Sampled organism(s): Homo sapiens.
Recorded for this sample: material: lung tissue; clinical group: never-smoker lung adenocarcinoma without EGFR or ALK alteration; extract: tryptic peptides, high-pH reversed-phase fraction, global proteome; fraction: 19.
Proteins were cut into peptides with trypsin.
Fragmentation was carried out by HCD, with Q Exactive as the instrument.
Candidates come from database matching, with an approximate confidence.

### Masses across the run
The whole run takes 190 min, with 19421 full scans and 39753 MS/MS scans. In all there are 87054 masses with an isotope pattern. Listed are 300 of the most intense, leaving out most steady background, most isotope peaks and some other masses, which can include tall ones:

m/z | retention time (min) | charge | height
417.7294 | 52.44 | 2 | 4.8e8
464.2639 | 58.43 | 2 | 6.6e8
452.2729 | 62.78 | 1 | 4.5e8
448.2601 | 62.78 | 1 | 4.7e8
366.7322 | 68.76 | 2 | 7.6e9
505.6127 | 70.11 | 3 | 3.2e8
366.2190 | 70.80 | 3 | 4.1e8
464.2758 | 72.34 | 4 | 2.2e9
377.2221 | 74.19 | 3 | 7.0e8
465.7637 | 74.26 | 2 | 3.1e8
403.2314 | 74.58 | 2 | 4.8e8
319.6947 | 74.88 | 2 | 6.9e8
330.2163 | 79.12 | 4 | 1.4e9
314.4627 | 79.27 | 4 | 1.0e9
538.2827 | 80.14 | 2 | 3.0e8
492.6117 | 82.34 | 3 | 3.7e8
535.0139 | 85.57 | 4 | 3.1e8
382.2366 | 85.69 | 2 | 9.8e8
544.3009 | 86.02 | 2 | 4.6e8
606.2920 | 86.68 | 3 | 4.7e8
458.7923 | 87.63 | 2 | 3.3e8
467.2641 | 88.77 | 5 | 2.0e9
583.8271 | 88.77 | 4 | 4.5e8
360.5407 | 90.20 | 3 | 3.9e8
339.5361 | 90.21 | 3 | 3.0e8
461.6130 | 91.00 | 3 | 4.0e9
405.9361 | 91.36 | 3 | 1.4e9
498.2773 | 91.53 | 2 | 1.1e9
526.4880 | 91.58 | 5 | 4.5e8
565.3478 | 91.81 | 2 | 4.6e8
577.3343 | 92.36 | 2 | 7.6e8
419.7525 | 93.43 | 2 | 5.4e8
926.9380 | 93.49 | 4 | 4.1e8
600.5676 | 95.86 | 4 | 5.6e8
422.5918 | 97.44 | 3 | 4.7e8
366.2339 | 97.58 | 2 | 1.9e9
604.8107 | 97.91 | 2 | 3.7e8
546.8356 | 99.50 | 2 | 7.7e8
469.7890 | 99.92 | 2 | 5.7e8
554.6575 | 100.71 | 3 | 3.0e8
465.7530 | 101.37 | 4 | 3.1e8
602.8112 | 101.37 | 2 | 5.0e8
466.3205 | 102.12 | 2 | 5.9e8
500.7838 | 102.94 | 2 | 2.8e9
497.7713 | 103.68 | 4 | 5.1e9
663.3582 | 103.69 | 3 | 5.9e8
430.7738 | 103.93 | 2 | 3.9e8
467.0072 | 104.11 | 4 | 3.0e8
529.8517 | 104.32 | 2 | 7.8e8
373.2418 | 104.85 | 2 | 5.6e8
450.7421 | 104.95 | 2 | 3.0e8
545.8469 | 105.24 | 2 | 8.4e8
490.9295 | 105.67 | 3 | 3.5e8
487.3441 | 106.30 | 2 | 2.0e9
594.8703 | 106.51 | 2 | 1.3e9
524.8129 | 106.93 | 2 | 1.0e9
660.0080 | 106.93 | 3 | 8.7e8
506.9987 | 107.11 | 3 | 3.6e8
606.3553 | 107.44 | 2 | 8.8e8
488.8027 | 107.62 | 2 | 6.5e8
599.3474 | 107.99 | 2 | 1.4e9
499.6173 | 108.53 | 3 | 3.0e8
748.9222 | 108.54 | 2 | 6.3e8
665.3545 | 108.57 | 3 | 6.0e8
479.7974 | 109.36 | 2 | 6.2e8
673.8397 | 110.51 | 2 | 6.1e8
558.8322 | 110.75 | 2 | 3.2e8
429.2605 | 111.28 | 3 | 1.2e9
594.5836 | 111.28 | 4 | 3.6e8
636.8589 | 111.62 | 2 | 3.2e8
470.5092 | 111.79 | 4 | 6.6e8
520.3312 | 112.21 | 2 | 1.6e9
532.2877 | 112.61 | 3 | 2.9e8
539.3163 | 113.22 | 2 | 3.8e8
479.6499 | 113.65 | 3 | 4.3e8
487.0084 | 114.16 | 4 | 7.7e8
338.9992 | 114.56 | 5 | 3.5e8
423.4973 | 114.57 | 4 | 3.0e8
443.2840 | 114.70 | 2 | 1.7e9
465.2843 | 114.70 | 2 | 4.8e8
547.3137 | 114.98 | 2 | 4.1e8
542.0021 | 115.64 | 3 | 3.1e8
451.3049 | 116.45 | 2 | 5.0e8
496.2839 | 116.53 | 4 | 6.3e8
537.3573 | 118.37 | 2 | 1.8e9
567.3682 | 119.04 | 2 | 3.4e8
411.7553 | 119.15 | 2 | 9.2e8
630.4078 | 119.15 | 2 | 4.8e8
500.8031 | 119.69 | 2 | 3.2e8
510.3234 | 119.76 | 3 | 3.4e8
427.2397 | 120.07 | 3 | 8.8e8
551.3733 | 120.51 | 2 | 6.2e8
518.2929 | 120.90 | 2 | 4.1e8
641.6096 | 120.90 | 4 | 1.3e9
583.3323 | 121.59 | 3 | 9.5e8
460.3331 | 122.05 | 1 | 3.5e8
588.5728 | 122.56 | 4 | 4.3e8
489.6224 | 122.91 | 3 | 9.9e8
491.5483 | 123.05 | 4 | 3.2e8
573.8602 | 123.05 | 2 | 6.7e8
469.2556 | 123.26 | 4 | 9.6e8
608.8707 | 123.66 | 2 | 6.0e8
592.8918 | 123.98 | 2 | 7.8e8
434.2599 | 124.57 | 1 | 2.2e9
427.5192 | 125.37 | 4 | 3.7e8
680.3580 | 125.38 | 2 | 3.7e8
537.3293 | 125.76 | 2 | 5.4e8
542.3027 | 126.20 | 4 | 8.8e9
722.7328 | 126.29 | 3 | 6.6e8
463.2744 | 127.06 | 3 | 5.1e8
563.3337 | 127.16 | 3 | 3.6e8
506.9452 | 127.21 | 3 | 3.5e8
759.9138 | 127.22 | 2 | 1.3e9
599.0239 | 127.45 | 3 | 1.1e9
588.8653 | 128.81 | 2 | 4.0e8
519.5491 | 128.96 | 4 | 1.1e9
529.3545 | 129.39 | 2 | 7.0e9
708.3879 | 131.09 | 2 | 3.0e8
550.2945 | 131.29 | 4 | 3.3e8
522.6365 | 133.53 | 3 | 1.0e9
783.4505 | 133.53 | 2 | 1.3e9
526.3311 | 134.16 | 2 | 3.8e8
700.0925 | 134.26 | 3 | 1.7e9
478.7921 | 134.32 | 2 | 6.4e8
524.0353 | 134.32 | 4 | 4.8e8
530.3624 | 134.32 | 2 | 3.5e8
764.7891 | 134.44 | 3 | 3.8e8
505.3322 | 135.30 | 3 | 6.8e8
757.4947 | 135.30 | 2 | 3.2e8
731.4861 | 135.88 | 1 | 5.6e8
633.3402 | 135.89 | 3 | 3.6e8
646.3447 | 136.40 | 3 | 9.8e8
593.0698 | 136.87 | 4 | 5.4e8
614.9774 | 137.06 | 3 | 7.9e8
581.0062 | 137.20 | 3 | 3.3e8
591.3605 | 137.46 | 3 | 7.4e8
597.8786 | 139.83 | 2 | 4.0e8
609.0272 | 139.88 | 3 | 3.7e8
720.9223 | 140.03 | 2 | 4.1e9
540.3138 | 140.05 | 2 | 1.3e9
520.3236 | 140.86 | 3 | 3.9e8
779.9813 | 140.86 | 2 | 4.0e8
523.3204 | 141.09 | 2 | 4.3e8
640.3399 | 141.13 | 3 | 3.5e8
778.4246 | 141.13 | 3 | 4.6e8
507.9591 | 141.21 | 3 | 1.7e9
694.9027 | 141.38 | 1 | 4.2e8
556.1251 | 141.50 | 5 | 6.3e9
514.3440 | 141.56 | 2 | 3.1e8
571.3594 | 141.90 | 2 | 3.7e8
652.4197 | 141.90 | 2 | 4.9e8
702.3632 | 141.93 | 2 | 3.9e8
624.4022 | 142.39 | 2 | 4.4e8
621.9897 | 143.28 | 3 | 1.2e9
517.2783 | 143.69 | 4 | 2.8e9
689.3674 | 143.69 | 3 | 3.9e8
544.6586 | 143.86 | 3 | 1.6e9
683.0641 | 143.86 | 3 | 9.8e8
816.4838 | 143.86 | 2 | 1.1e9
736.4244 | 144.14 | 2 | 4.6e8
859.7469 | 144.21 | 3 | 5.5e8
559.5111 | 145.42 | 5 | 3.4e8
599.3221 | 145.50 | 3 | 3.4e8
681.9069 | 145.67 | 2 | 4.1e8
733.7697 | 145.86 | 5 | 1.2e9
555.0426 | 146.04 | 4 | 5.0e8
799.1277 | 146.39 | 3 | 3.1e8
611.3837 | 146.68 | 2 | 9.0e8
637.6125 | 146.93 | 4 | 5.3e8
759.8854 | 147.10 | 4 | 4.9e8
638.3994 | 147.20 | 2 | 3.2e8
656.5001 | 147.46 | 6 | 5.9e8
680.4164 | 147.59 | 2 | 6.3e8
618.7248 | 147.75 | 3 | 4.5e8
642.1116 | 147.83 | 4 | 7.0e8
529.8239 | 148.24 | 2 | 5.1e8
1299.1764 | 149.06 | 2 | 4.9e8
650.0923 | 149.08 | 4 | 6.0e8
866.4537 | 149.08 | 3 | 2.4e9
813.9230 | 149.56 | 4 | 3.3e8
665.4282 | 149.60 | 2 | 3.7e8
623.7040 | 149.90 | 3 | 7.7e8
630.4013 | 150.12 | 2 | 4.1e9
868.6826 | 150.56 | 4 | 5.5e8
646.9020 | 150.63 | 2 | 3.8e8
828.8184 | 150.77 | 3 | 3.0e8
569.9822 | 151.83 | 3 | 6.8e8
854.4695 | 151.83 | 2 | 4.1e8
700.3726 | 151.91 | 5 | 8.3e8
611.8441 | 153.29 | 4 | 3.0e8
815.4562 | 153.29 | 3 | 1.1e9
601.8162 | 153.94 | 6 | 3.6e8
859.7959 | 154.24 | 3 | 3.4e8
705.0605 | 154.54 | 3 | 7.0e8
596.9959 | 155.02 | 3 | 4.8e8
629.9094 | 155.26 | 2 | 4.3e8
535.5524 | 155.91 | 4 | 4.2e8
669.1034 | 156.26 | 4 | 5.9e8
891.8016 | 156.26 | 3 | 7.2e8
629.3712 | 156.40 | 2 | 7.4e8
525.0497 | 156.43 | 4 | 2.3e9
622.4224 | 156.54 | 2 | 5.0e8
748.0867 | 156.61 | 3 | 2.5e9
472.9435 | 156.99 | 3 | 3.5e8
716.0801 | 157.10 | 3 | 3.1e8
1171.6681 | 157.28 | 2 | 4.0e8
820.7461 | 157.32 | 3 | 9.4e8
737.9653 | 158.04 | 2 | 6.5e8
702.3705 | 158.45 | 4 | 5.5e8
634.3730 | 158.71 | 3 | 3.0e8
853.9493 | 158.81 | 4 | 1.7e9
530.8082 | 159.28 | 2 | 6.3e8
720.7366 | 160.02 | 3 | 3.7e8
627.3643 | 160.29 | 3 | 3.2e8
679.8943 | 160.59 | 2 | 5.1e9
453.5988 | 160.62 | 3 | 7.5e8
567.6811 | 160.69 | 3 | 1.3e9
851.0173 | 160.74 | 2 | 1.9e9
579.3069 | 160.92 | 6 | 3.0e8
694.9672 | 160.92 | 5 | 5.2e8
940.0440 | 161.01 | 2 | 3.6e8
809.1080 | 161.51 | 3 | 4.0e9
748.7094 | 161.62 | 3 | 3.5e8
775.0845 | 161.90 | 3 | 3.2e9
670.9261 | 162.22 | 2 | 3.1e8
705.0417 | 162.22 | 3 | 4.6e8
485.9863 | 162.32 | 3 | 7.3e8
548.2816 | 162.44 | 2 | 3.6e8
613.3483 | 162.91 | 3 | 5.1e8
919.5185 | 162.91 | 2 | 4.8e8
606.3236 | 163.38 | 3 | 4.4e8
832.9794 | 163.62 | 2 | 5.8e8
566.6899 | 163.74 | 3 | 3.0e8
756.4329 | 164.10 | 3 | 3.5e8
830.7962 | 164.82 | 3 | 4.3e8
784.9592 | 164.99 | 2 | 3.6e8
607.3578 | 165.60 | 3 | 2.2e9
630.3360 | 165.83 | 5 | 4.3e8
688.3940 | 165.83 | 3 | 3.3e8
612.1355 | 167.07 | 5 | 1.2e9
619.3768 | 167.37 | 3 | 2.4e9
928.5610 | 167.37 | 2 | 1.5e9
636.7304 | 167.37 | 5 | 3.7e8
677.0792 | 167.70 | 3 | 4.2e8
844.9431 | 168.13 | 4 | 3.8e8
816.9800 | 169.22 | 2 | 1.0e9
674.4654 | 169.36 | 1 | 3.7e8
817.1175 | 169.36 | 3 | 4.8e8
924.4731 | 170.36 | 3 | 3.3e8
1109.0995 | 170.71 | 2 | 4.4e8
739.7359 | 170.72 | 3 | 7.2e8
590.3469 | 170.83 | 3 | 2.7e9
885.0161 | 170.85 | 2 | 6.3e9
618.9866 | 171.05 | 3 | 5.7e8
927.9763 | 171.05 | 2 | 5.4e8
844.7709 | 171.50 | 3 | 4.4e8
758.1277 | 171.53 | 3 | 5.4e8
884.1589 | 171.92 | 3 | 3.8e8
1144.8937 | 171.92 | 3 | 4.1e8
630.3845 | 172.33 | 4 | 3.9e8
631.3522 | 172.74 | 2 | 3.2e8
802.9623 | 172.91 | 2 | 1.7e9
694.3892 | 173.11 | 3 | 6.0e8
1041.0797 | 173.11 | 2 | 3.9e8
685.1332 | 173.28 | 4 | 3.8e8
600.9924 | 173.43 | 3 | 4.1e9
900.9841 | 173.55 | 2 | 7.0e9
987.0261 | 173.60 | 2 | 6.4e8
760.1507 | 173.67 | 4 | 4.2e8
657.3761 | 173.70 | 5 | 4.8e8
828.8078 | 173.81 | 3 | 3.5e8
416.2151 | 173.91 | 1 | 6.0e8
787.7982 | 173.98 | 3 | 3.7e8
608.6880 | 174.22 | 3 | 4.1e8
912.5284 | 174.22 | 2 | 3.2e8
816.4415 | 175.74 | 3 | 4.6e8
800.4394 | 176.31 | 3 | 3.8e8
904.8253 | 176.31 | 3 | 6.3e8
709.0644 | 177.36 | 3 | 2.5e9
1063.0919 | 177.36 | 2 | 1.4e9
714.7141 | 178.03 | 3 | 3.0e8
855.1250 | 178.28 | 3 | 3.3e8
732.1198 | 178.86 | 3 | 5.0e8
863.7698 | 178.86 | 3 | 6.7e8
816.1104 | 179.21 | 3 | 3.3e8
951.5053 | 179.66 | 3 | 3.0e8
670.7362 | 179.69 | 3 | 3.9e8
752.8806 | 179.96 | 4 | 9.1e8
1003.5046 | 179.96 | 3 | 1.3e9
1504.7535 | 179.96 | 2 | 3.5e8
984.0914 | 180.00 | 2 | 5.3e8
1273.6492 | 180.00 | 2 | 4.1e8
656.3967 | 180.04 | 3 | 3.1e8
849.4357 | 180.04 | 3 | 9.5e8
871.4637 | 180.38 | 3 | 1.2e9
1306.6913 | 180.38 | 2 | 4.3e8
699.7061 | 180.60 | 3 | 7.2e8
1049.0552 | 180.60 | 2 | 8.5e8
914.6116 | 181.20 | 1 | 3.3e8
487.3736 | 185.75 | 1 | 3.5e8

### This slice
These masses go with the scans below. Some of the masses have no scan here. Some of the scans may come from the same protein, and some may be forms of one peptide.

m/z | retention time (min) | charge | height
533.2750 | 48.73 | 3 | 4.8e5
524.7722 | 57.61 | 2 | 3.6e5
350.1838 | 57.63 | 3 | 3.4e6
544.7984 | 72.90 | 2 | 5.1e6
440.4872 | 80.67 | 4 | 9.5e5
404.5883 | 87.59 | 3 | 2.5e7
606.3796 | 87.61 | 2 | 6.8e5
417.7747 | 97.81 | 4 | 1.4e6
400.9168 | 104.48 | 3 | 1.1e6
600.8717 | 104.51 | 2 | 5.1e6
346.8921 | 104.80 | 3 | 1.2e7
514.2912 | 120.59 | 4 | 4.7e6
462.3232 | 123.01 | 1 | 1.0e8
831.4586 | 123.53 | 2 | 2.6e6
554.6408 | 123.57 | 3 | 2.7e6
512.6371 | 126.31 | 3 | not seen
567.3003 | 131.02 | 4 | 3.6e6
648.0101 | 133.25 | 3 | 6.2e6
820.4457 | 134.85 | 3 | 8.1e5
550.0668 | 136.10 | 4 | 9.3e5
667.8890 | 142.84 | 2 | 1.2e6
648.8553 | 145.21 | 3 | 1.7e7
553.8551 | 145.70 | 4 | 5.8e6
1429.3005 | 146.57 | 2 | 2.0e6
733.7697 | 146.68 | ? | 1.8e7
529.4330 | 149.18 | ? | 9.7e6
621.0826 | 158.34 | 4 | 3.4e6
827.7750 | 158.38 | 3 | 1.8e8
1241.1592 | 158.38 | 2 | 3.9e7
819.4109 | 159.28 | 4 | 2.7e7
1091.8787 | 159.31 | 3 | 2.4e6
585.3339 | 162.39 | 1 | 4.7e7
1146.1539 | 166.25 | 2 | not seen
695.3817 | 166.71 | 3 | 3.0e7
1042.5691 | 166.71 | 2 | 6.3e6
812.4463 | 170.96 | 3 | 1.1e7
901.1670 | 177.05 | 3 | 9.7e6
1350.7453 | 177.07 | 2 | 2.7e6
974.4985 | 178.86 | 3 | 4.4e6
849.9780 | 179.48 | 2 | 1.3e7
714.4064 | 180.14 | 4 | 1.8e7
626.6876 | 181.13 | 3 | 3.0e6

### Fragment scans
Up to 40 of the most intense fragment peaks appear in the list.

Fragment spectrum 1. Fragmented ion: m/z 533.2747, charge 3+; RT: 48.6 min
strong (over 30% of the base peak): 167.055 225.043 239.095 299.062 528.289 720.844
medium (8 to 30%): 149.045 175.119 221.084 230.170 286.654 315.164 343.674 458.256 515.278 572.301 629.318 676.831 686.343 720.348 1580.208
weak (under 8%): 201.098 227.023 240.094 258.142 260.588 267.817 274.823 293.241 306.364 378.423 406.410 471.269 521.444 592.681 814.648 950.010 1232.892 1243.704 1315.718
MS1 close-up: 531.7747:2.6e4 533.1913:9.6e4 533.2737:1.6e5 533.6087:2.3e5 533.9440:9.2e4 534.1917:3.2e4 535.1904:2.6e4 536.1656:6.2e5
Interpretation: (+229.16)-GGGGGGGGGGGGRGPQAR
Confidence: confident, 99%
Peak annotations: 175.119 y1 +R, 471.269 y4 +PQA, 528.289 y5 +G, 458.256 b4, 515.278 b5 +G, 572.301 b6 +G, 629.318 b7 +G, 686.343 b8 +G, 676.831 b16^2, 230.170 tag ion

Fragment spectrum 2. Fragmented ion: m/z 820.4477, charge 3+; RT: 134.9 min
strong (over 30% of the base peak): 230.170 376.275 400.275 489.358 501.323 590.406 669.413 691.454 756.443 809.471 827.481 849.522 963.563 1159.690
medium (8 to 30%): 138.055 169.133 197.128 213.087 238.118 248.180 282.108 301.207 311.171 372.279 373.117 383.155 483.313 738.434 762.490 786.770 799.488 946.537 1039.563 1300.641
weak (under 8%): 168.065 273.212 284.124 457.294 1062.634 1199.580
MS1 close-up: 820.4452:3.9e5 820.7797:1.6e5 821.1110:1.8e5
Interpretation: (+229.16)-AVTPASAPDC(+57.02)TPVNSATTLK(+229.16)
Confidence: confident, 99%
Peak annotations: 376.275 y1 +K(+229.16), 489.358 y2 +L, 590.406 y3 +T, 691.454 y4 +T, 762.490 y5 +A, 849.522 y6 +S, 963.563 y7 +N, 1062.634 y8 +V, 1159.690 y9 +P, 301.207 b1 +(+229.16)-A, 400.275 b2 +V, 501.323 b3 +T, 669.413 b5 +PA, 756.443 b6 +S, 827.481 b7 +A, 1039.563 b9 +PD, 1199.580 b10 +C(+57.02), 1300.641 b11 +T, 946.537 y7-17, 483.313 b3-18, 738.434 b6-18, 809.471 b7-18, 273.212 a1, 372.279 a2, 799.488 a7, 169.133 PV-28 internal, 197.128 PV internal, 213.087 PD internal, 284.124 APD internal, 311.171 PVN internal, 373.117 PDC(+57.02) internal, 230.170 tag ion

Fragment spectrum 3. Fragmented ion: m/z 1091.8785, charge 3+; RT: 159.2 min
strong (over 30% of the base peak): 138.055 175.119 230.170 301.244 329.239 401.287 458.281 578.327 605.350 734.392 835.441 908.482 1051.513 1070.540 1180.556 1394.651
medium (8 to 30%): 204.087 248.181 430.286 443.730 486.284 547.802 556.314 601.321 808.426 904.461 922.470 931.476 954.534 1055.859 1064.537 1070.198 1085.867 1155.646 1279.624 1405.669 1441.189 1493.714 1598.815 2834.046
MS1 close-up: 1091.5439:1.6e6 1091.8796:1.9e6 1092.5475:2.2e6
Interpretation: (+229.16)-VEFETSEEVDVTPTFDTM(+15.99)GLREDLLR
Confidence: fairly confident, 90%
Peak annotations: 175.119 y1 +R, 401.287 y3 +LL, 486.284 y8^2, 329.239 b1 +(+229.16)-V, 458.281 b2 +E, 605.350 b3 +F, 734.392 b4 +E, 835.441 b5 +T, 922.470 b6 +S, 1051.513 b7 +E, 1180.556 b8 +E, 1279.624 b9 +V, 1394.651 b10 +D, 1493.714 b11 +V, 954.534 y8-17, 1155.646 y10-64, 601.321 y10-18^2, 931.476 y16-18^2, 904.461 b6-18, 301.244 a1, 430.286 a2, 1070.540 precursor-64^3, 1085.867 precursor-18^3, 230.170 tag ion

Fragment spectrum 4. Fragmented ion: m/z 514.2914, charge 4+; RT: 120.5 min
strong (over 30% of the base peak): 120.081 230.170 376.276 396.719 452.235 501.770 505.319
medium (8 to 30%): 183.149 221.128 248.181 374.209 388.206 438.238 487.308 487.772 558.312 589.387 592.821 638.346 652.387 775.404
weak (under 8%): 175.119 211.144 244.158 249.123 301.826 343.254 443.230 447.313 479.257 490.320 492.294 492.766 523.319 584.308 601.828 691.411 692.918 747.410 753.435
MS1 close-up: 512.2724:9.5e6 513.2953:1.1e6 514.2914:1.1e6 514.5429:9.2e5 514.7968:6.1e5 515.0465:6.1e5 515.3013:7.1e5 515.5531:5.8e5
Interpretation: (+229.16)-HGVDHQVISVTFEK(+229.16)
Confidence: confident, 99%
Peak annotations: 376.276 y1 +K(+229.16), 505.319 y2 +E, 652.387 y3 +F, 753.435 y4 +T, 523.319 b3 +(+229.16)-HGV, 638.346 b4 +D, 775.404 b5 +H, 388.206 b5^2, 452.235 b6^2 +Q, 301.826 b6^3, 501.770 b7^2 +V, 558.312 b8^2 +I, 601.828 b9^2 +S, 487.308 y2-18, 244.158 y2-18^2, 443.230 b6-18^2, 492.766 b7-18^2, 592.821 b9-18^2, 747.410 a5, 221.128 TF-28 internal, 249.123 TF internal, 120.081 F immonium, 230.170 tag ion

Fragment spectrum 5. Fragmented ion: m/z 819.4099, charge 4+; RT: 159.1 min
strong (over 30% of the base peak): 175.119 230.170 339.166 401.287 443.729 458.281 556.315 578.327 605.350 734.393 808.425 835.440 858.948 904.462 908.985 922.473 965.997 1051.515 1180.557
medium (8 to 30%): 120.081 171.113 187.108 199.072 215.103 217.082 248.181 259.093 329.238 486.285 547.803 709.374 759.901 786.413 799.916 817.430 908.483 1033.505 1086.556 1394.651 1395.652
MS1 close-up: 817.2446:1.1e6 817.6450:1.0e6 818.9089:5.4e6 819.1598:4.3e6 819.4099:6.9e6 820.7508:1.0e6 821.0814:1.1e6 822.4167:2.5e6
Interpretation: (+229.16)-VEFETSEEVDVTPTFDTM(+15.99)GLREDLLR picked at isotope +1
Confidence: leaning, 75%
Could also be: (+229.16)-VEFETSEEVDVTP(+15.99)TFDTMGLREDLLR picked at isotope +1 - doubtful, 15%
Too few site-determining ions to place the modification firmly.
Peak annotations, taking the likeliest candidate: 175.119 y1 +R, 401.287 y3 +LL, 486.285 y8^2, 329.238 b1 +(+229.16)-V, 458.281 b2 +E, 605.350 b3 +F, 734.393 b4 +E, 835.440 b5 +T, 922.473 b6 +S, 1051.515 b7 +E, 1180.557 b8 +E, 1394.651 b10 +VD, 817.430 b5-18, 904.462 b6-18, 1033.505 b7-18, 171.113 GL internal, 187.108 VD-28 internal, 199.072 SE-18 internal, 215.103 VD internal, 217.082 SE internal, 259.093 EE internal, 120.081 F immonium, 230.170 tag ion, 1395.652 b10 isotope

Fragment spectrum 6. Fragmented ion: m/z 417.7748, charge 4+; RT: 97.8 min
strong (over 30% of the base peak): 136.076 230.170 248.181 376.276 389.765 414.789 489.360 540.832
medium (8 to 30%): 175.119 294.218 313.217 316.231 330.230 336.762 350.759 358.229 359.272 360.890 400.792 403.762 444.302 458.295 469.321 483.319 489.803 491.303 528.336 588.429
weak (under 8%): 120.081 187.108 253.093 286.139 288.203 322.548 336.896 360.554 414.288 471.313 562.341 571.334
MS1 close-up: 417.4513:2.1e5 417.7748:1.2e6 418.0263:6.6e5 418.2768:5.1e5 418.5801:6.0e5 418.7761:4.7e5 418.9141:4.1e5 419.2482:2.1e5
Interpretation: (+229.16)-K(+229.16)LQHDVLK(+229.16)
Confidence: confident, 99%
Peak annotations: 376.276 y1 +K(+229.16), 489.360 y2 +L, 588.429 y3 +V, 294.218 b1^2 +(+229.16)-K(+229.16), 350.759 b2^2 +L, 414.789 b3^2 +Q, 483.319 b4^2 +H, 322.548 b4^3, 540.832 b5^2 +D, 360.890 b5^3, 253.093 HD internal, 230.170 tag ion

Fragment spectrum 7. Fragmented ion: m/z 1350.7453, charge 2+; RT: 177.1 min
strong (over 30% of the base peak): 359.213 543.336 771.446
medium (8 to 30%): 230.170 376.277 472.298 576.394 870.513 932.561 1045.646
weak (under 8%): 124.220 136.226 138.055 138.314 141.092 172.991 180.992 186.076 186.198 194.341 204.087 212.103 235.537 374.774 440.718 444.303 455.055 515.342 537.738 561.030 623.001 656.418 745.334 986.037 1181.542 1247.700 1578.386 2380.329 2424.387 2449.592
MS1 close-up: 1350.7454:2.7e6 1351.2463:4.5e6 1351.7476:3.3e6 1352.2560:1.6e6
Interpretation: (+229.16)-EIAIDVPNVSWSDIGGLESIK(+229.16)
Confidence: confident, 99%
Peak annotations: 376.277 y1 +K(+229.16), 576.394 y3 +SI, 932.561 y7, 1045.646 y8 +I, 1247.700 y10 +SD, 359.213 b1 +(+229.16)-E, 472.298 b2 +I, 543.336 b3 +A, 656.418 b4 +I, 771.446 b5 +D, 870.513 b6 +V, 444.303 a2, 515.342 a3, 212.103 PN internal, 230.170 tag ion

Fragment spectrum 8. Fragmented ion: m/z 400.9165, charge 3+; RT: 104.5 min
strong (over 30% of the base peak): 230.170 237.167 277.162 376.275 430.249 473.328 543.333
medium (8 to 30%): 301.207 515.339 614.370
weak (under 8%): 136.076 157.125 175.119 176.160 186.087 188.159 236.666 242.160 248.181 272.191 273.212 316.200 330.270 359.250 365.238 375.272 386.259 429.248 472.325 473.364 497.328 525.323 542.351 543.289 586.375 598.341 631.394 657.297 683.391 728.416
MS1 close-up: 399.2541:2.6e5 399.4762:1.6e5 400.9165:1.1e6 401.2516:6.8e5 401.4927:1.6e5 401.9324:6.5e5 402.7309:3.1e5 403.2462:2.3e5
Interpretation: (+229.16)-AELANPK(+229.16)
Confidence: fairly confident, 95%
Peak annotations: 376.275 y1 +K(+229.16), 473.328 y2 +P, 237.167 y2^2, 301.207 b1 +(+229.16)-A, 430.249 b2 +E, 543.333 b3 +L, 614.370 b4 +A, 728.416 b5 +N, 359.250 y1-17, 525.323 b3-18, 273.212 a1, 515.339 a3, 586.375 a4, 186.087 AN internal, 230.170 tag ion

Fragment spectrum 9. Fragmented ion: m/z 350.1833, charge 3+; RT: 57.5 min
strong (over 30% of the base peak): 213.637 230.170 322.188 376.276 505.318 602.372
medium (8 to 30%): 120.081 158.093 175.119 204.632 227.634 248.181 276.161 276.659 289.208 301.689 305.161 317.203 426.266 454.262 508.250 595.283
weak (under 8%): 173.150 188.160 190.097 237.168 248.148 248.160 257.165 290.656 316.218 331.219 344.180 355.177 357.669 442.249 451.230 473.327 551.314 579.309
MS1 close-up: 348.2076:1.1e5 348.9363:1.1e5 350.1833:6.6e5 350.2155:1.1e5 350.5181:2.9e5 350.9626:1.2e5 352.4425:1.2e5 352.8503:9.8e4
Interpretation: (+229.16)-SHSGEFR
Confidence: confident, 99%
Peak annotations: 175.119 y1 +R, 322.188 y2 +F, 451.230 y3 +E, 508.250 y4 +G, 595.283 y5 +S, 317.203 b1 +(+229.16)-S, 454.262 b2 +H, 227.634 b2^2, 158.093 y1-17, 305.161 y2-17, 357.669 y6-18^2, 290.656 b4-18^2, 355.177 b5-18^2, 289.208 a1, 426.266 a2, 344.180 precursor-18^3, 120.081 F immonium, 230.170 tag ion

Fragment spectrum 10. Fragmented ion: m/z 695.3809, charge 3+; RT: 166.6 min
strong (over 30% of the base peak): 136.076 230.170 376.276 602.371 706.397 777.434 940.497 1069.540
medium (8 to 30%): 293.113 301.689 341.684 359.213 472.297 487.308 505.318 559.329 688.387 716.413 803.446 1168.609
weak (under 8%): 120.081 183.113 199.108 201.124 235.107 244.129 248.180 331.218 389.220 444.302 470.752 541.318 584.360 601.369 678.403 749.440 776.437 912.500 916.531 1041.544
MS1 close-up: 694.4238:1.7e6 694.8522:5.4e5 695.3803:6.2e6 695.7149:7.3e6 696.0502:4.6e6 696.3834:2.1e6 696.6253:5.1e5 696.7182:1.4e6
Interpretation: (+229.16)-EISFAYEVLSNPEK(+229.16)
Confidence: confident, 99%
Peak annotations: 376.276 y1 +K(+229.16), 505.318 y2 +E, 602.371 y3 +P, 301.689 y3^2, 716.413 y4 +N, 803.446 y5 +S, 916.531 y6 +L, 359.213 b1 +(+229.16)-E, 472.297 b2 +I, 559.329 b3 +S, 706.397 b4 +F, 777.434 b5 +A, 940.497 b6 +Y, 1069.540 b7 +E, 1168.609 b8 +V, 487.308 y2-18, 584.360 y3-18, 541.318 b3-18, 688.387 b4-18, 331.218 a1, 444.302 a2, 678.403 a4, 749.440 a5, 912.500 a6, 1041.544 a7, 183.113 IS-18 internal, 201.124 IS internal, 235.107 SF internal, 293.113 YE internal, 120.081 F immonium, 136.076 Y immonium, 230.170 tag ion

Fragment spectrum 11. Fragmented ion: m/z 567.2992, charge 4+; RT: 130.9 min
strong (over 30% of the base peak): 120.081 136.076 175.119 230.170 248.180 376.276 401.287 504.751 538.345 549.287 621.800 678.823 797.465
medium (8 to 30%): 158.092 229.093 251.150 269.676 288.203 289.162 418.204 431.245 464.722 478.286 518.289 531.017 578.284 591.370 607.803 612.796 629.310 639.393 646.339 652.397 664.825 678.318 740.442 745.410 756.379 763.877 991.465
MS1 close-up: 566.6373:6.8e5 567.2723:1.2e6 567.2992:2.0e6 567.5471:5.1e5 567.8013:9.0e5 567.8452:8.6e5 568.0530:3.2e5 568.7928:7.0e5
Interpretation: (+229.16)-AGSRYEDFSNLGTTHLLR
Confidence: confident, 99%
Peak annotations: 175.119 y1 +R, 288.203 y2 +L, 401.287 y3 +L, 538.345 y4 +H, 269.676 y4^2, 639.393 y5 +T, 740.442 y6 +T, 797.465 y7 +G, 504.751 b7^2, 578.284 b8^2 +F, 621.800 b9^2 +S, 678.823 b10^2 +N, 763.877 b12^2 +LG, 158.092 y1-17, 991.465 b7-17, 612.796 b9-18^2, 251.150 HL internal, 120.081 F immonium, 136.076 Y immonium, 230.170 tag ion

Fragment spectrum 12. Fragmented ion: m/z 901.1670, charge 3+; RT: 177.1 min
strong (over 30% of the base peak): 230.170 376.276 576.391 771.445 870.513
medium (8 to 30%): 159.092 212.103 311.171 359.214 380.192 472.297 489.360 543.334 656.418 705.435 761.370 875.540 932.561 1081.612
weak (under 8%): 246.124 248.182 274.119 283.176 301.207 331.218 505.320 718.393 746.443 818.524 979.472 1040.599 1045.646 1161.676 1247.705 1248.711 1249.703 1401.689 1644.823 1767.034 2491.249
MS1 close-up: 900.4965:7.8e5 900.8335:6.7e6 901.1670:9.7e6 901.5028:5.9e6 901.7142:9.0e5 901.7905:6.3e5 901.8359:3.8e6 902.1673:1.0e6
Interpretation: (+229.16)-EIAIDVPNVSWSDIGGLESIK(+229.16) picked at isotope +1
Confidence: confident, 99%
Peak annotations: 376.276 y1 +K(+229.16), 489.360 y2 +I, 576.391 y3 +S, 705.435 y4 +E, 818.524 y5 +L, 875.540 y6 +G, 932.561 y7 +G, 1045.646 y8 +I, 1247.705 y10 +SD, 359.214 b1 +(+229.16)-E, 472.297 b2 +I, 543.334 b3 +A, 656.418 b4 +I, 771.445 b5 +D, 870.513 b6 +V, 1081.612 b8 +PN, 1249.703 b10-18, 331.218 a1, 212.103 PN internal, 246.124 SW-28 internal, 274.119 SW internal, 311.171 VPN internal, 159.092 W immonium, 230.170 tag ion, 1248.711 y10 isotope

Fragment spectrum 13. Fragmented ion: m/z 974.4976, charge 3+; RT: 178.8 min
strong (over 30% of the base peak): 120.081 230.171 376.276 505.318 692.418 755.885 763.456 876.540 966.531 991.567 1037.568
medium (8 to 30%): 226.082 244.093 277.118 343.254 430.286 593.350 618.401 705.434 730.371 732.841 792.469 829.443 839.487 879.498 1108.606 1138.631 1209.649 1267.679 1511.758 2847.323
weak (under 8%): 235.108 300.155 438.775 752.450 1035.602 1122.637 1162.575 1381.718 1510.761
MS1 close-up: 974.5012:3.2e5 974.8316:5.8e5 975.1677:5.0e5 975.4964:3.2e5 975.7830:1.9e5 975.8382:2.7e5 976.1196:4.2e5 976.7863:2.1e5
Interpretation: (+229.16)-NWAEVFGEGNM(+15.99)FAVSPVSTFQK(+229.16) picked at isotope +2
Confidence: leaning, 80%
Could also be: (+229.16)-NWAEVFGEGNMFAVSP(+15.99)VSTFQK(+229.16) picked at isotope +2 - doubtful, 10%
Too few site-determining ions to place the modification firmly.
Peak annotations, taking the likeliest candidate: 376.276 y1 +K(+229.16), 752.450 y4 +TFQ, 839.487 y5 +S, 1035.602 y7 +PV, 1122.637 y8 +S, 730.371 b4, 829.443 b5 +V, 1162.575 b8 +FGE, 120.081 F immonium, 230.171 tag ion

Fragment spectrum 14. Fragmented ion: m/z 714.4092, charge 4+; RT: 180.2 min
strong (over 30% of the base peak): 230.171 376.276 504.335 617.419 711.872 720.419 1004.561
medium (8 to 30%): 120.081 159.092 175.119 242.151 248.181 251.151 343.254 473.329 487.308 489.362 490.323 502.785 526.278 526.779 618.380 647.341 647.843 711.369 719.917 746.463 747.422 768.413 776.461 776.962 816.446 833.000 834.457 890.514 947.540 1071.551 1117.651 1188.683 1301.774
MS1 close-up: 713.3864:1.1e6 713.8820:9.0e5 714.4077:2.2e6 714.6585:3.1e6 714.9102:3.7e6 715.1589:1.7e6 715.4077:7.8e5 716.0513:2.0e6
Interpretation: (+229.16)-IFQESIGLAIHLLDGGNTEIQK(+229.16)
Confidence: confident, 99%
Peak annotations: 376.276 y1 +K(+229.16), 504.335 y2 +Q, 617.419 y3 +I, 746.463 y4 +E, 343.254 b1 +(+229.16)-I, 490.323 b2 +F, 618.380 b3 +Q, 747.422 b4 +E, 834.457 b5 +S, 947.540 b6 +I, 1004.561 b7 +G, 1117.651 b8 +L, 1188.683 b9 +A, 1301.774 b10 +I, 719.917 b11^2 +H, 776.461 b12^2 +L, 833.000 b13^2 +L, 890.514 b14^2 +D, 487.308 y2-17, 816.446 b5-18, 242.151 IQ internal, 251.151 IH internal, 120.081 F immonium, 230.171 tag ion, 720.419 b11^2 isotope, 776.962 b12^2 isotope

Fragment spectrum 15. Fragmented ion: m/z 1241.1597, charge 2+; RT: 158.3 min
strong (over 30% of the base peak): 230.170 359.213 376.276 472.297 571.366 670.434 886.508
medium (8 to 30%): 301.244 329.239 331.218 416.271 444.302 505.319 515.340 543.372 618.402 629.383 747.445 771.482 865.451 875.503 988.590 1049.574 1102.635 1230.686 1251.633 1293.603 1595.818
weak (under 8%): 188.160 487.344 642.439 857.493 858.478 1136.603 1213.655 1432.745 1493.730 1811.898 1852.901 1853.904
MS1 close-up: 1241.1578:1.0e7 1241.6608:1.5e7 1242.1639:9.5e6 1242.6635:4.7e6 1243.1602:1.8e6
Interpretation: (+229.16)-EIVVTDYSDQNLQELEK(+229.16)
Confidence: confident, 99%
Peak annotations: 376.276 y1 +K(+229.16), 505.319 y2 +E, 618.402 y3 +L, 747.445 y4 +E, 875.503 y5 +Q, 988.590 y6 +L, 1102.635 y7 +N, 1230.686 y8 +Q, 1432.745 y10 +SD, 1595.818 y11 +Y, 1811.898 y13 +TD, 359.213 b1 +(+229.16)-E, 472.297 b2 +I, 571.366 b3 +V, 670.434 b4 +V, 771.482 b5 +T, 886.508 b6 +D, 1049.574 b7 +Y, 1136.603 b8 +S, 1251.633 b9 +D, 1493.730 b11 +QN, 857.493 y5-18, 858.478 y5-17, 1213.655 y8-17, 331.218 a1, 444.302 a2, 543.372 a3, 642.439 a4, 230.170 tag ion

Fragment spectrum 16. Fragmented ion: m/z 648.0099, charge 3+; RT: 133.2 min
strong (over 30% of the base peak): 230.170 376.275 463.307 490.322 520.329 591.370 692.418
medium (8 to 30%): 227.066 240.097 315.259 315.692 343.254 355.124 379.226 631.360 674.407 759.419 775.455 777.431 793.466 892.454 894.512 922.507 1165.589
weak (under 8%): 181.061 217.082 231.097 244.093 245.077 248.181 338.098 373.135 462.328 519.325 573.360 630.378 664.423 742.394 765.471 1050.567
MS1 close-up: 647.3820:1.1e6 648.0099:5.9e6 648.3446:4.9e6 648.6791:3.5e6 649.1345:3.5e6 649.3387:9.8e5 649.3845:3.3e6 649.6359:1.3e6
Interpretation: (+229.16)-LFTTTEQDEQGSK(+229.16)
Confidence: confident, 99%
Peak annotations: 376.275 y1 +K(+229.16), 463.307 y2 +S, 520.329 y3 +G, 777.431 y5 +EQ, 892.454 y6 +D, 343.254 b1 +(+229.16)-L, 490.322 b2 +F, 591.370 b3 +T, 692.418 b4 +T, 793.466 b5 +T, 922.507 b6 +E, 1050.567 b7 +Q, 1165.589 b8 +D, 630.378 y4-18, 631.360 y4-17, 315.692 y4-18^2, 759.419 y5-18, 573.360 b3-18, 674.407 b4-18, 775.455 b5-18, 315.259 a1, 462.328 a2, 664.423 a4, 765.471 a5, 894.512 a6, 217.082 DE-28 internal, 227.066 DE-18 internal, 231.097 TE internal, 244.093 QD internal, 245.077 DE internal, 355.124 EQD-18 internal, 373.135 EQD internal, 230.170 tag ion

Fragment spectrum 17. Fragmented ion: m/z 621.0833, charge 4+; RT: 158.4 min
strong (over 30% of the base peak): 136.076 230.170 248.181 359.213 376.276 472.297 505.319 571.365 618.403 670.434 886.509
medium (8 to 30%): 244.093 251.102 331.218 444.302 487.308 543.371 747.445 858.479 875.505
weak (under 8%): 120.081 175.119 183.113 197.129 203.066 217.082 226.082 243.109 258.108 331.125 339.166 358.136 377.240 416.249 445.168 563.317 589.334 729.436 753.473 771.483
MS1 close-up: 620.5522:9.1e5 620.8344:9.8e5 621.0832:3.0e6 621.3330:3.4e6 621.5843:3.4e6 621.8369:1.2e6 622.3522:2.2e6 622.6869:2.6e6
The same neutral mass as scan 15, in a different charge state and at about the same time. Recurring here: that scan's b4, b5, b6, y1, y2, y3, y4 and y5.
Interpretation: (+229.16)-EIVVTDYSDQNLQELEK(+229.16)
Confidence: confident, 99%
Peak annotations: 376.276 y1 +K(+229.16), 505.319 y2 +E, 618.403 y3 +L, 747.445 y4 +E, 875.505 y5 +Q, 359.213 b1 +(+229.16)-E, 472.297 b2 +I, 571.365 b3 +V, 670.434 b4 +V, 771.483 b5 +T, 886.509 b6 +D, 487.308 y2-18, 729.436 y4-18, 858.479 y5-17, 753.473 b5-18, 331.218 a1, 444.302 a2, 543.371 a3, 203.066 SD internal, 217.082 TD internal, 243.109 QN internal, 244.093 DQ internal, 251.102 YS internal, 258.108 QE internal, 331.125 SDQ internal, 358.136 DQN internal, 445.168 SDQN internal, 136.076 Y immonium, 230.170 tag ion

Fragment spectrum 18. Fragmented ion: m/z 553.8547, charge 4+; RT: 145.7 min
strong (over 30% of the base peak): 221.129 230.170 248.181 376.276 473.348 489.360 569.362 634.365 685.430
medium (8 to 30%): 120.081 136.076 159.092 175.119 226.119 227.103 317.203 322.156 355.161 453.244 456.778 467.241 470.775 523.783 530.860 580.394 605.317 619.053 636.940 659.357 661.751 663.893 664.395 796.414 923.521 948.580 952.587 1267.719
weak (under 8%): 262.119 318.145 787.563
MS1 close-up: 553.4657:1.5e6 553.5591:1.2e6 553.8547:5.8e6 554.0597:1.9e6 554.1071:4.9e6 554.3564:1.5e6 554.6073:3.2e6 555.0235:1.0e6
Interpretation: (+229.16)-SLRPQELVDVIK(+229.16)K(+229.16)
Confidence: confident, 98%
Peak annotations: 376.276 y1 +K(+229.16), 473.348 y4^2 +VIK(+229.16), 530.860 y5^2 +D, 580.394 y6^2 +V, 636.940 y7^2 +L, 317.203 b1 +(+229.16)-S, 470.775 b6^2, 1267.719 b9 +LVD, 634.365 b9^2, 569.362 b3-17, 923.521 b6-17, 355.161 PQE internal, 230.170 tag ion

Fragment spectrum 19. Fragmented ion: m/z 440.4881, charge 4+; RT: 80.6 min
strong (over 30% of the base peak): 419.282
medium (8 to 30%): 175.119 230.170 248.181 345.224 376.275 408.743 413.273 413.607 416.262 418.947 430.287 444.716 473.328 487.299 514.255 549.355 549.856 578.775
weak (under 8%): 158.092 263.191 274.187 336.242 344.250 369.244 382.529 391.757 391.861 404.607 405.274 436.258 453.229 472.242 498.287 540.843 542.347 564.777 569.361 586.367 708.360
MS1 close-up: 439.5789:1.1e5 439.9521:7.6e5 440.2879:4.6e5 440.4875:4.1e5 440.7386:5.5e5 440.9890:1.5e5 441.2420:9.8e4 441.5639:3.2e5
Interpretation: (+229.16)-REEEDREVAAAVR
Confidence: confident, 99%
Peak annotations: 175.119 y1 +R, 274.187 y2 +V, 345.224 y3 +A, 416.262 y4 +A, 487.299 y5 +A, 586.367 y6 +V, 436.258 y8^2 +RE, 444.716 b5^2, 391.861 b7^3 +RE, 472.242 b10^3 +VAA, 158.092 y1-17, 498.287 b2-17, 514.255 b6-17^2, 578.775 b7-17^2, 230.170 tag ion

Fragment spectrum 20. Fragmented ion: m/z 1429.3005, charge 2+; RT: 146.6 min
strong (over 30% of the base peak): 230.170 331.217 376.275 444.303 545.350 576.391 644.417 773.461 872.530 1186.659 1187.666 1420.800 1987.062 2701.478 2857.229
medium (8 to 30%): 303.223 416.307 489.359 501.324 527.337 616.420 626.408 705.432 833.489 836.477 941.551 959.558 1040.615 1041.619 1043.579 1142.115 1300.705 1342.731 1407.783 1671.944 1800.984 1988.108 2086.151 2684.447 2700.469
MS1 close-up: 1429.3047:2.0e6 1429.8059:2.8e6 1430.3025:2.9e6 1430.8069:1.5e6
Interpretation: (+229.16)-TLTVEVSVETIRNPQQQESLK(+229.16)
Confidence: confident, 99%
Peak annotations: 376.275 y1 +K(+229.16), 489.359 y2 +L, 576.391 y3 +S, 705.432 y4 +E, 833.489 y5 +Q, 1186.659 y8 +PQQ, 1300.705 y9 +N, 331.217 b1 +(+229.16)-T, 444.303 b2 +L, 545.350 b3 +T, 644.417 b4 +V, 773.461 b5 +E, 872.530 b6 +V, 959.558 b7 +S, 1187.666 b9 +VE, 1671.944 b13, 836.477 b13^2, 527.337 b3-18, 626.408 b4-18, 941.551 b7-18, 1040.615 b8-18, 303.223 a1, 416.307 a2, 616.420 a4, 1420.800 precursor-17^2, 230.170 tag ion, 1041.619 b8-18 isotope

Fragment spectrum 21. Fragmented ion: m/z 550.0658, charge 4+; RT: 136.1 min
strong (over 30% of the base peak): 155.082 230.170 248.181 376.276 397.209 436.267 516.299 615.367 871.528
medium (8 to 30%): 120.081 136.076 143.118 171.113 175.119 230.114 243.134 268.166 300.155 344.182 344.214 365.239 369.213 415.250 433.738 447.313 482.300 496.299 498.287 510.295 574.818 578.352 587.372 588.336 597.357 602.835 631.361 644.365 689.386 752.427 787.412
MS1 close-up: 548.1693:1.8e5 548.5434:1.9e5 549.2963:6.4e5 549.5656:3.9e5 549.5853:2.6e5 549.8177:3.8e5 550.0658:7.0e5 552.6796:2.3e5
Interpretation: (+229.16)-NATVHPGLELPLM(+15.99)MAK(+229.16) picked at isotope +1
Confidence: fairly confident, 85%
Could also be: (+229.16)-NATVHPGLELP(+15.99)LMMAK(+229.16) picked at isotope +1 - doubtful, 5%
Too few site-determining ions to place the modification firmly.
Peak annotations, taking the likeliest candidate: 376.276 y1 +K(+229.16), 447.313 y2 +A, 578.352 y3 +M, 344.214 b1 +(+229.16)-N, 415.250 b2 +A, 516.299 b3 +T, 615.367 b4 +V, 752.427 b5 +H, 510.295 b8^2 +PGL, 574.818 b9^2 +E, 631.361 b10^2 +L, 871.528 y6-64, 498.287 b3-18, 597.357 b4-18, 587.372 a4, 143.118 GL-28 internal, 155.082 PG internal, 171.113 GL internal, 243.134 LE internal, 268.166 PGL internal, 300.155 GLE internal, 397.209 PGLE internal, 230.170 tag ion

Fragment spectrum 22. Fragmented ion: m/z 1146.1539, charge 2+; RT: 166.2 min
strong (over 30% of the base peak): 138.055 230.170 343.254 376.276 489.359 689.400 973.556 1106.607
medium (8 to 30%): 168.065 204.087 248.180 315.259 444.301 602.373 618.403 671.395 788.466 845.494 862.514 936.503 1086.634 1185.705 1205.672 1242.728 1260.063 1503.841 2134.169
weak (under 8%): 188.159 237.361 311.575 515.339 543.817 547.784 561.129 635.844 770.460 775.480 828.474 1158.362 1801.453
Interpretation: (+229.16)-LTASSVGQIVGLC(+57.02)SAEIK(+229.16)
Confidence: confident, 99%
Peak annotations: 376.276 y1 +K(+229.16), 489.359 y2 +I, 618.403 y3 +E, 936.503 y6 +C(+57.02)SA, 1106.607 y8 +GL, 1205.672 y9 +V, 1503.841 y12 +GQI, 343.254 b1 +(+229.16)-L, 444.301 b2 +T, 515.339 b3 +A, 602.373 b4 +S, 689.400 b5 +S, 788.466 b6 +V, 845.494 b7 +G, 973.556 b8 +Q, 1086.634 b9 +I, 1185.705 b10 +V, 1242.728 b11 +G, 671.395 b5-18, 770.460 b6-18, 315.259 a1, 230.170 tag ion

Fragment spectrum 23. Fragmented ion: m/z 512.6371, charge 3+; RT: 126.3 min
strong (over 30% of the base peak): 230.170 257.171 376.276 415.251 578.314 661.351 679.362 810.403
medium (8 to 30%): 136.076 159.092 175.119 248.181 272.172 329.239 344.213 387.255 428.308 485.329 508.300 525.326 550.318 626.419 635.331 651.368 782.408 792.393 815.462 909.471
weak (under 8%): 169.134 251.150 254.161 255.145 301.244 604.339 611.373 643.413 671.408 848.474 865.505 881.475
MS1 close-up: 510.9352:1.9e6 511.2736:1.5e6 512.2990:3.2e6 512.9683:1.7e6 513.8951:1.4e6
Interpretation: (+229.16)-VVGWSGPVPRPR
Confidence: confident, 99%
Peak annotations: 175.119 y1 +R, 272.172 y2 +P, 525.326 y4 +PR, 865.505 y8, 604.339 y11^2 +VGW, 329.239 b1 +(+229.16)-V, 428.308 b2 +V, 485.329 b3 +G, 671.408 b4 +W, 815.462 b6 +SG, 254.161 y2-18, 255.145 y2-17, 508.300 y4-17, 848.474 y8-17, 301.244 a1, 643.413 a4, 159.092 W immonium, 230.170 tag ion

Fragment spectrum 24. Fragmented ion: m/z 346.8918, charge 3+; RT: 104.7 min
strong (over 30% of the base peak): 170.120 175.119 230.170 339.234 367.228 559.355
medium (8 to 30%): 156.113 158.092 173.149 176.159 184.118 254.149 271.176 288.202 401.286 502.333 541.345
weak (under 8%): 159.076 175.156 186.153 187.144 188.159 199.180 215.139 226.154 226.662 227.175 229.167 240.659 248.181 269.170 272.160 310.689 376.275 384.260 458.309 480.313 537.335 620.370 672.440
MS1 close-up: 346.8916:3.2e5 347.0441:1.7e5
Interpretation: (+229.16)-HLGTLLR
Confidence: confident, 99%
Peak annotations: 175.119 y1 +R, 288.202 y2 +L, 401.286 y3 +L, 502.333 y4 +T, 559.355 y5 +G, 672.440 y6 +L, 367.228 b1 +(+229.16)-H, 184.118 b1^2, 480.313 b2 +L, 240.659 b2^2, 537.335 b3 +G, 269.170 b3^2, 158.092 y1-17, 271.176 y2-17, 384.260 y3-17, 541.345 y5-18, 620.370 b4-18, 310.689 b4-18^2, 339.234 a1, 159.076 GT internal, 187.144 TL-28 internal, 199.180 LL-28 internal, 215.139 TL internal, 227.175 LL internal, 254.149 LGT-18 internal, 272.160 LGT internal, 230.170 tag ion

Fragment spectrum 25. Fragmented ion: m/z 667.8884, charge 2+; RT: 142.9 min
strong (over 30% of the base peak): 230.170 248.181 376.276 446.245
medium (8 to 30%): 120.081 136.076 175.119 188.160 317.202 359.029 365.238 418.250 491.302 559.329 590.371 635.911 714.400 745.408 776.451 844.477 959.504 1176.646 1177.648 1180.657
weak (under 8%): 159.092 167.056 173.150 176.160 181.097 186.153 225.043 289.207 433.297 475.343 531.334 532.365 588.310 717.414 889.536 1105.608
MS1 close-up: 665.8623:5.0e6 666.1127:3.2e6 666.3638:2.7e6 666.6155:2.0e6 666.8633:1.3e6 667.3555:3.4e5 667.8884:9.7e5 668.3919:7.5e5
Interpretation: (+229.16)-SELWVDK(+229.16)
Confidence: confident, 99%
Peak annotations: 376.276 y1 +K(+229.16), 491.302 y2 +D, 590.371 y3 +V, 776.451 y4 +W, 889.536 y5 +L, 317.202 b1 +(+229.16)-S, 446.245 b2 +E, 559.329 b3 +L, 745.408 b4 +W, 844.477 b5 +V, 959.504 b6 +D, 289.207 a1, 418.250 a2, 531.334 a3, 717.414 a4, 159.092 W immonium, 230.170 tag ion

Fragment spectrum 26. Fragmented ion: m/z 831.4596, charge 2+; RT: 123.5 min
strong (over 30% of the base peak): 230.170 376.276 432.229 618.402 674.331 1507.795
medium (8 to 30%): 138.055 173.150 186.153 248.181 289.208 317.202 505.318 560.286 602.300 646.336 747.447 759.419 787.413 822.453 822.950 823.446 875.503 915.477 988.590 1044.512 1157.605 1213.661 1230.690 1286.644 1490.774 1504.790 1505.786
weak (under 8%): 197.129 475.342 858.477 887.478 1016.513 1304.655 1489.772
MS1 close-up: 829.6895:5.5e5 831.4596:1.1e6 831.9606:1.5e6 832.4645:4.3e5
Against scan 17, the neutral mass is about 819.40 Da lighter. Recurring here: scan 17's y1, y2, y3, y4 and y5.
Interpretation: (+229.16)-SDQNLQELEK(+229.16)
Confidence: confident, 99%
Peak annotations: 376.276 y1 +K(+229.16), 505.318 y2 +E, 618.402 y3 +L, 747.447 y4 +E, 875.503 y5 +Q, 988.590 y6 +L, 1230.690 y8 +QN, 317.202 b1 +(+229.16)-S, 432.229 b2 +D, 560.286 b3 +Q, 674.331 b4 +N, 787.413 b5 +L, 915.477 b6 +Q, 1044.512 b7 +E, 1157.605 b8 +L, 1286.644 b9 +E, 858.477 y5-17, 1213.661 y8-17, 289.208 a1, 646.336 a4, 759.419 a5, 887.478 a6, 822.453 precursor-18^2, 822.950 precursor-17^2, 230.170 tag ion, 823.446 precursor-17^2 isotope

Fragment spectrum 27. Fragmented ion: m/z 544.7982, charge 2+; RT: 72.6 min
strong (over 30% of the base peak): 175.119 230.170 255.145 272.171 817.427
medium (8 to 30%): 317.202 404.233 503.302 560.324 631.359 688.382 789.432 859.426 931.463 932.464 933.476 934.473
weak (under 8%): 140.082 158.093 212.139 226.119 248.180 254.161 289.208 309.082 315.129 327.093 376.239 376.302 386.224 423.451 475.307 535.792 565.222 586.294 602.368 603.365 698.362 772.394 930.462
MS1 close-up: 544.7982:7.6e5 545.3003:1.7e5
Interpretation: (+229.16)-SSVGAGEPR
Confidence: confident, 99%
Peak annotations: 175.119 y1 +R, 272.171 y2 +P, 586.294 y6, 772.394 y8 +SV, 317.202 b1 +(+229.16)-S, 404.233 b2 +S, 503.302 b3 +V, 560.324 b4 +G, 631.359 b5 +A, 688.382 b6 +G, 817.427 b7 +E, 158.093 y1-17, 254.161 y2-18, 255.145 y2-17, 386.224 b2-18, 289.208 a1, 376.239 a2, 475.307 a3, 603.365 a5, 789.432 a7, 535.792 precursor-18^2, 315.129 GAGE internal, 230.170 tag ion

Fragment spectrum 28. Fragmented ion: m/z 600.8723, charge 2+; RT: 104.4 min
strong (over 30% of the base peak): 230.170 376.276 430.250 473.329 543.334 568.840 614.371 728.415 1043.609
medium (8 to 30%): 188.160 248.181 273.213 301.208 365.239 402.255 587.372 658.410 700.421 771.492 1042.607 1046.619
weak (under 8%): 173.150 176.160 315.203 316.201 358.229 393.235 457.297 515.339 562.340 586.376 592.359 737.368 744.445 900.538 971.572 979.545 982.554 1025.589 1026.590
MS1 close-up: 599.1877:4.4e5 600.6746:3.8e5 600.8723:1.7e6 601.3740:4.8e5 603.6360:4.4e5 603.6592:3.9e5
The same neutral mass as scan 8, at another charge and at about the same time. Recurring here: that scan's b1, b2, b3, b4, b5, y1 and y2.
Interpretation: (+229.16)-AELANPK(+229.16)
Confidence: confident, 99%
Peak annotations: 376.276 y1 +K(+229.16), 473.329 y2 +P, 587.372 y3 +N, 658.410 y4 +A, 771.492 y5 +L, 900.538 y6 +E, 301.208 b1 +(+229.16)-A, 430.250 b2 +E, 543.334 b3 +L, 614.371 b4 +A, 728.415 b5 +N, 273.213 a1, 402.255 a2, 515.339 a3, 586.376 a4, 700.421 a5, 592.359 precursor-17^2, 230.170 tag ion

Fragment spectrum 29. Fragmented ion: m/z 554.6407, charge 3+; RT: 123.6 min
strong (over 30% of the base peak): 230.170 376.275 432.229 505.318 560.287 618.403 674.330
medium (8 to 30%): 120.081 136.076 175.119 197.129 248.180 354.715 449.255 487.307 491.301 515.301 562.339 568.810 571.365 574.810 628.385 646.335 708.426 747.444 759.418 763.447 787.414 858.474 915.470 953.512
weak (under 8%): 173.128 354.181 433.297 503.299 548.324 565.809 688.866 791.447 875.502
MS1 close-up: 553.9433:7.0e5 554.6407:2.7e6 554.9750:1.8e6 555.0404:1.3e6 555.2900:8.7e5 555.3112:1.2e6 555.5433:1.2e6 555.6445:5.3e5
Same neutral mass as scan 26, at another charge and at about the same time. Shared peaks include that scan's b4, b5, b6, y1, y2, y3, y4 and y5.
Interpretation: (+229.16)-SDQNLQELEK(+229.16)
Confidence: confident, 99%
Peak annotations: 376.275 y1 +K(+229.16), 505.318 y2 +E, 618.403 y3 +L, 747.444 y4 +E, 875.502 y5 +Q, 432.229 b2 +(+229.16)-SD, 560.287 b3 +Q, 674.330 b4 +N, 787.414 b5 +L, 915.470 b6 +Q, 487.307 y2-18, 858.474 y5-17, 646.335 a4, 759.418 a5, 230.170 tag ion

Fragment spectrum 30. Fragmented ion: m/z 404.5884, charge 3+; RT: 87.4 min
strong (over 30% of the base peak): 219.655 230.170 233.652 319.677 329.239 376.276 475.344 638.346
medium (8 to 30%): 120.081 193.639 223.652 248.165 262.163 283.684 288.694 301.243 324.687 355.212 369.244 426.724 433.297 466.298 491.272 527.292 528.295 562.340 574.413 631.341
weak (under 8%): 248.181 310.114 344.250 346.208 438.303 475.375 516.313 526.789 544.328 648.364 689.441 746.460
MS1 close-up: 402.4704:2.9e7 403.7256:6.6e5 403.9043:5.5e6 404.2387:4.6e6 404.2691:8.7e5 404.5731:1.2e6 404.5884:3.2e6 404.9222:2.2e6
Interpretation: (+229.16)-VHGDVVK(+229.16)
Confidence: confident, 99%
Peak annotations: 376.276 y1 +K(+229.16), 475.344 y2 +V, 574.413 y3 +V, 689.441 y4 +D, 746.460 y5 +G, 329.239 b1 +(+229.16)-V, 466.298 b2 +H, 233.652 b2^2, 262.163 b3^2 +G, 638.346 b4 +D, 319.677 b4^2, 301.243 a1, 438.303 a2, 310.114 HGD internal, 230.170 tag ion

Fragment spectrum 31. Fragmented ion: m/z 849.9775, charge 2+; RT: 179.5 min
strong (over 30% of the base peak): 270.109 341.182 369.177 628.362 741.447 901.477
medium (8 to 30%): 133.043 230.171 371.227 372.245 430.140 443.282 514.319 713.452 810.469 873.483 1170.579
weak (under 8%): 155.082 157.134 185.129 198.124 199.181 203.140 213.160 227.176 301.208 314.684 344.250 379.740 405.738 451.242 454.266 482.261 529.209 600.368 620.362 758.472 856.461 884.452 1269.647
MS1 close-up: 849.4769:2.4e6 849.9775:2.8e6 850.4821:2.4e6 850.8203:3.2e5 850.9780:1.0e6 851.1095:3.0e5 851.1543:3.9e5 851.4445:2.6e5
Interpretation: unidentified

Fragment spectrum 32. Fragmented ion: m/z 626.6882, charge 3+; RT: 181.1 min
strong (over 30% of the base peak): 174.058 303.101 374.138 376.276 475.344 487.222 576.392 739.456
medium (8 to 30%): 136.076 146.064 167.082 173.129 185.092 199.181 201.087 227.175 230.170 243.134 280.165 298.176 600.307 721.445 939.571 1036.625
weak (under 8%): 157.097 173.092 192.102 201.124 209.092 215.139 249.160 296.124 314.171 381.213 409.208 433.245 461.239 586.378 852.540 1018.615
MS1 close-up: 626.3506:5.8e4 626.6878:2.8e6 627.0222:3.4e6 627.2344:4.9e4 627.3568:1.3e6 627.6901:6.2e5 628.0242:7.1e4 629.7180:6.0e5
Interpretation: (+42.01)-MEALILEPSLYTVK(+229.16)
Confidence: confident, 99%
Peak annotations: 376.276 y1 +K(+229.16), 475.344 y2 +V, 576.392 y3 +T, 739.456 y4 +Y, 852.540 y5 +L, 939.571 y6 +S, 1036.625 y7 +P, 174.058 b1 +(+42.01)-M, 303.101 b2 +E, 374.138 b3 +A, 487.222 b4 +L, 600.307 b5 +I, 721.445 y4-18, 1018.615 y7-18, 146.064 a1, 157.097 PS-28 internal, 167.082 PS-18 internal, 173.092 EA-28 internal, 173.129 SL-28 internal, 185.092 PS internal, 199.181 LI-28 internal, 201.087 EA internal, 201.124 SL internal, 215.139 LE-28 internal, 227.175 LI internal, 243.134 LE internal, 280.165 PSL-18 internal, 298.176 PSL internal, 314.171 EAL internal, 461.239 PSLY internal, 136.076 Y immonium, 230.170 tag ion

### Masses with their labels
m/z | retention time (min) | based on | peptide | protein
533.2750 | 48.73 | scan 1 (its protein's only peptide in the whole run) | (+229.16)-GGGGGGGGGGGGRGPQAR | XYLT1 (rests on one peptide)
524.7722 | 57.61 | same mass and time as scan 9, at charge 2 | (+229.16)-SHSGEFR | ZNF598
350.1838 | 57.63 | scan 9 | (+229.16)-SHSGEFR | ZNF598
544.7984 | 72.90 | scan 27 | (+229.16)-SSVGAGEPR | HCFC1
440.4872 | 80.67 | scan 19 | (+229.16)-REEEDREVAAAVR | ZNF598
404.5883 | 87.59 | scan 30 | (+229.16)-VHGDVVK(+229.16) | ITPR3
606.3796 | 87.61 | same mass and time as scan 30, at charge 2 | (+229.16)-VHGDVVK(+229.16) | ITPR3
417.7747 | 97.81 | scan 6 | (+229.16)-K(+229.16)LQHDVLK(+229.16) | MICU1
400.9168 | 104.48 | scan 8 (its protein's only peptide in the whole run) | (+229.16)-AELANPK(+229.16) | DHRS9 (rests on one peptide)
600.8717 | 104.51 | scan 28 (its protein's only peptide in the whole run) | (+229.16)-AELANPK(+229.16) | DHRS9 (rests on one peptide)
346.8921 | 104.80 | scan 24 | (+229.16)-HLGTLLR | RIC8A
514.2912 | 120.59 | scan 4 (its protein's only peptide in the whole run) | (+229.16)-HGVDHQVISVTFEK(+229.16) | SART3 (rests on one peptide)
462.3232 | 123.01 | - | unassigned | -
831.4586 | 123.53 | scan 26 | (+229.16)-SDQNLQELEK(+229.16) | NNMT
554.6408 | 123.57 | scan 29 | (+229.16)-SDQNLQELEK(+229.16) | NNMT
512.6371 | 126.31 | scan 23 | (+229.16)-VVGWSGPVPRPR | HCFC1
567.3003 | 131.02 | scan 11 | (+229.16)-AGSRYEDFSNLGTTHLLR | UQCRC2
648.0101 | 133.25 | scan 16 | (+229.16)-LFTTTEQDEQGSK(+229.16) | ITPR3
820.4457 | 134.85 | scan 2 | (+229.16)-AVTPASAPDC(+57.02)TPVNSATTLK(+229.16) | AFAP1L2
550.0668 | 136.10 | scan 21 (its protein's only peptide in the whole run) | (+229.16)-NATVHPGLELPLM(+15.99)MAK(+229.16) picked at isotope +1 (site uncertain) | PRPSAP1 (rests on one peptide)
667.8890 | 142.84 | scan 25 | (+229.16)-SELWVDK(+229.16) | ITPR3
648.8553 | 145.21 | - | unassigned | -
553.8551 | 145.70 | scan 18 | (+229.16)-SLRPQELVDVIK(+229.16)K(+229.16) | ITPR3
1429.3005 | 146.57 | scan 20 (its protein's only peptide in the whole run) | (+229.16)-TLTVEVSVETIRNPQQQESLK(+229.16) | BAG2 (rests on one peptide)
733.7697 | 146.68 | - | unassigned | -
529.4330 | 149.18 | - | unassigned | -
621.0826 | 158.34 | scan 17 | (+229.16)-EIVVTDYSDQNLQELEK(+229.16) | NNMT
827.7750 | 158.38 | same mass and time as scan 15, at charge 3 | (+229.16)-EIVVTDYSDQNLQELEK(+229.16) | NNMT
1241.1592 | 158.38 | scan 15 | (+229.16)-EIVVTDYSDQNLQELEK(+229.16) | NNMT
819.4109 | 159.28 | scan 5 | (+229.16)-VEFETSEEVDVTPTFDTM(+15.99)GLREDLLR picked at isotope +1 (site uncertain) | EIF4A3
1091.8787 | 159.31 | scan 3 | (+229.16)-VEFETSEEVDVTPTFDTM(+15.99)GLREDLLR | EIF4A3
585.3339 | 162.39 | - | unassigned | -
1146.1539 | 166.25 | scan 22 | (+229.16)-LTASSVGQIVGLC(+57.02)SAEIK(+229.16) | CCDC93
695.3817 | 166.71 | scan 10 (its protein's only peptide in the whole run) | (+229.16)-EISFAYEVLSNPEK(+229.16) | DNAJA2 (rests on one peptide)
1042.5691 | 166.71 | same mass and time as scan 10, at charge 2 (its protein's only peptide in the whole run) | (+229.16)-EISFAYEVLSNPEK(+229.16) | DNAJA2 (rests on one peptide)
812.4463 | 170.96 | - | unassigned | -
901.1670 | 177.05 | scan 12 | (+229.16)-EIAIDVPNVSWSDIGGLESIK(+229.16) picked at isotope +1 | AFG2A
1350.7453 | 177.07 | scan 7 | (+229.16)-EIAIDVPNVSWSDIGGLESIK(+229.16) | AFG2A
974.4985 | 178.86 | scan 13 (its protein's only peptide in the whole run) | (+229.16)-NWAEVFGEGNM(+15.99)FAVSPVSTFQK(+229.16) picked at isotope +2 (site uncertain) | USP24 (rests on one peptide)
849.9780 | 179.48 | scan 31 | unassigned | -
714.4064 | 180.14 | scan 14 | (+229.16)-IFQESIGLAIHLLDGGNTEIQK(+229.16) | ITPR3
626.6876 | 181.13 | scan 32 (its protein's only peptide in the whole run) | (+42.01)-MEALILEPSLYTVK(+229.16) | COPZ1 (rests on one peptide)

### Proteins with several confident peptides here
- Scans 9 and 19: 2 peptides of E3 ubiquitin-protein ligase ZNF598 (ZNF598, Q86UK7). These scans cover residues 338-350 and 780-786 of its 904 residues.
- Scans 14, 16, 18, 25 and 30: 5 peptides of Inositol 1,4,5-trisphosphate-gated calcium channel ITPR3 (ITPR3, Q14573). These scans cover residues 111-117, 1124-1130, 1749-1770, 2019-2031 and 2155-2167 of its 2671 residues.
- Scans 15, 17, 26 and 29: 2 peptides of Nicotinamide N-methyltransferase (NNMT, P40261). These scans cover residues 80-96 of its 264 residues.
- Scans 23 and 27: 2 peptides of Host cell factor 1 (HCFC1, P51610). These scans cover residues 22-33 and 1245-1253 of its 2035 residues.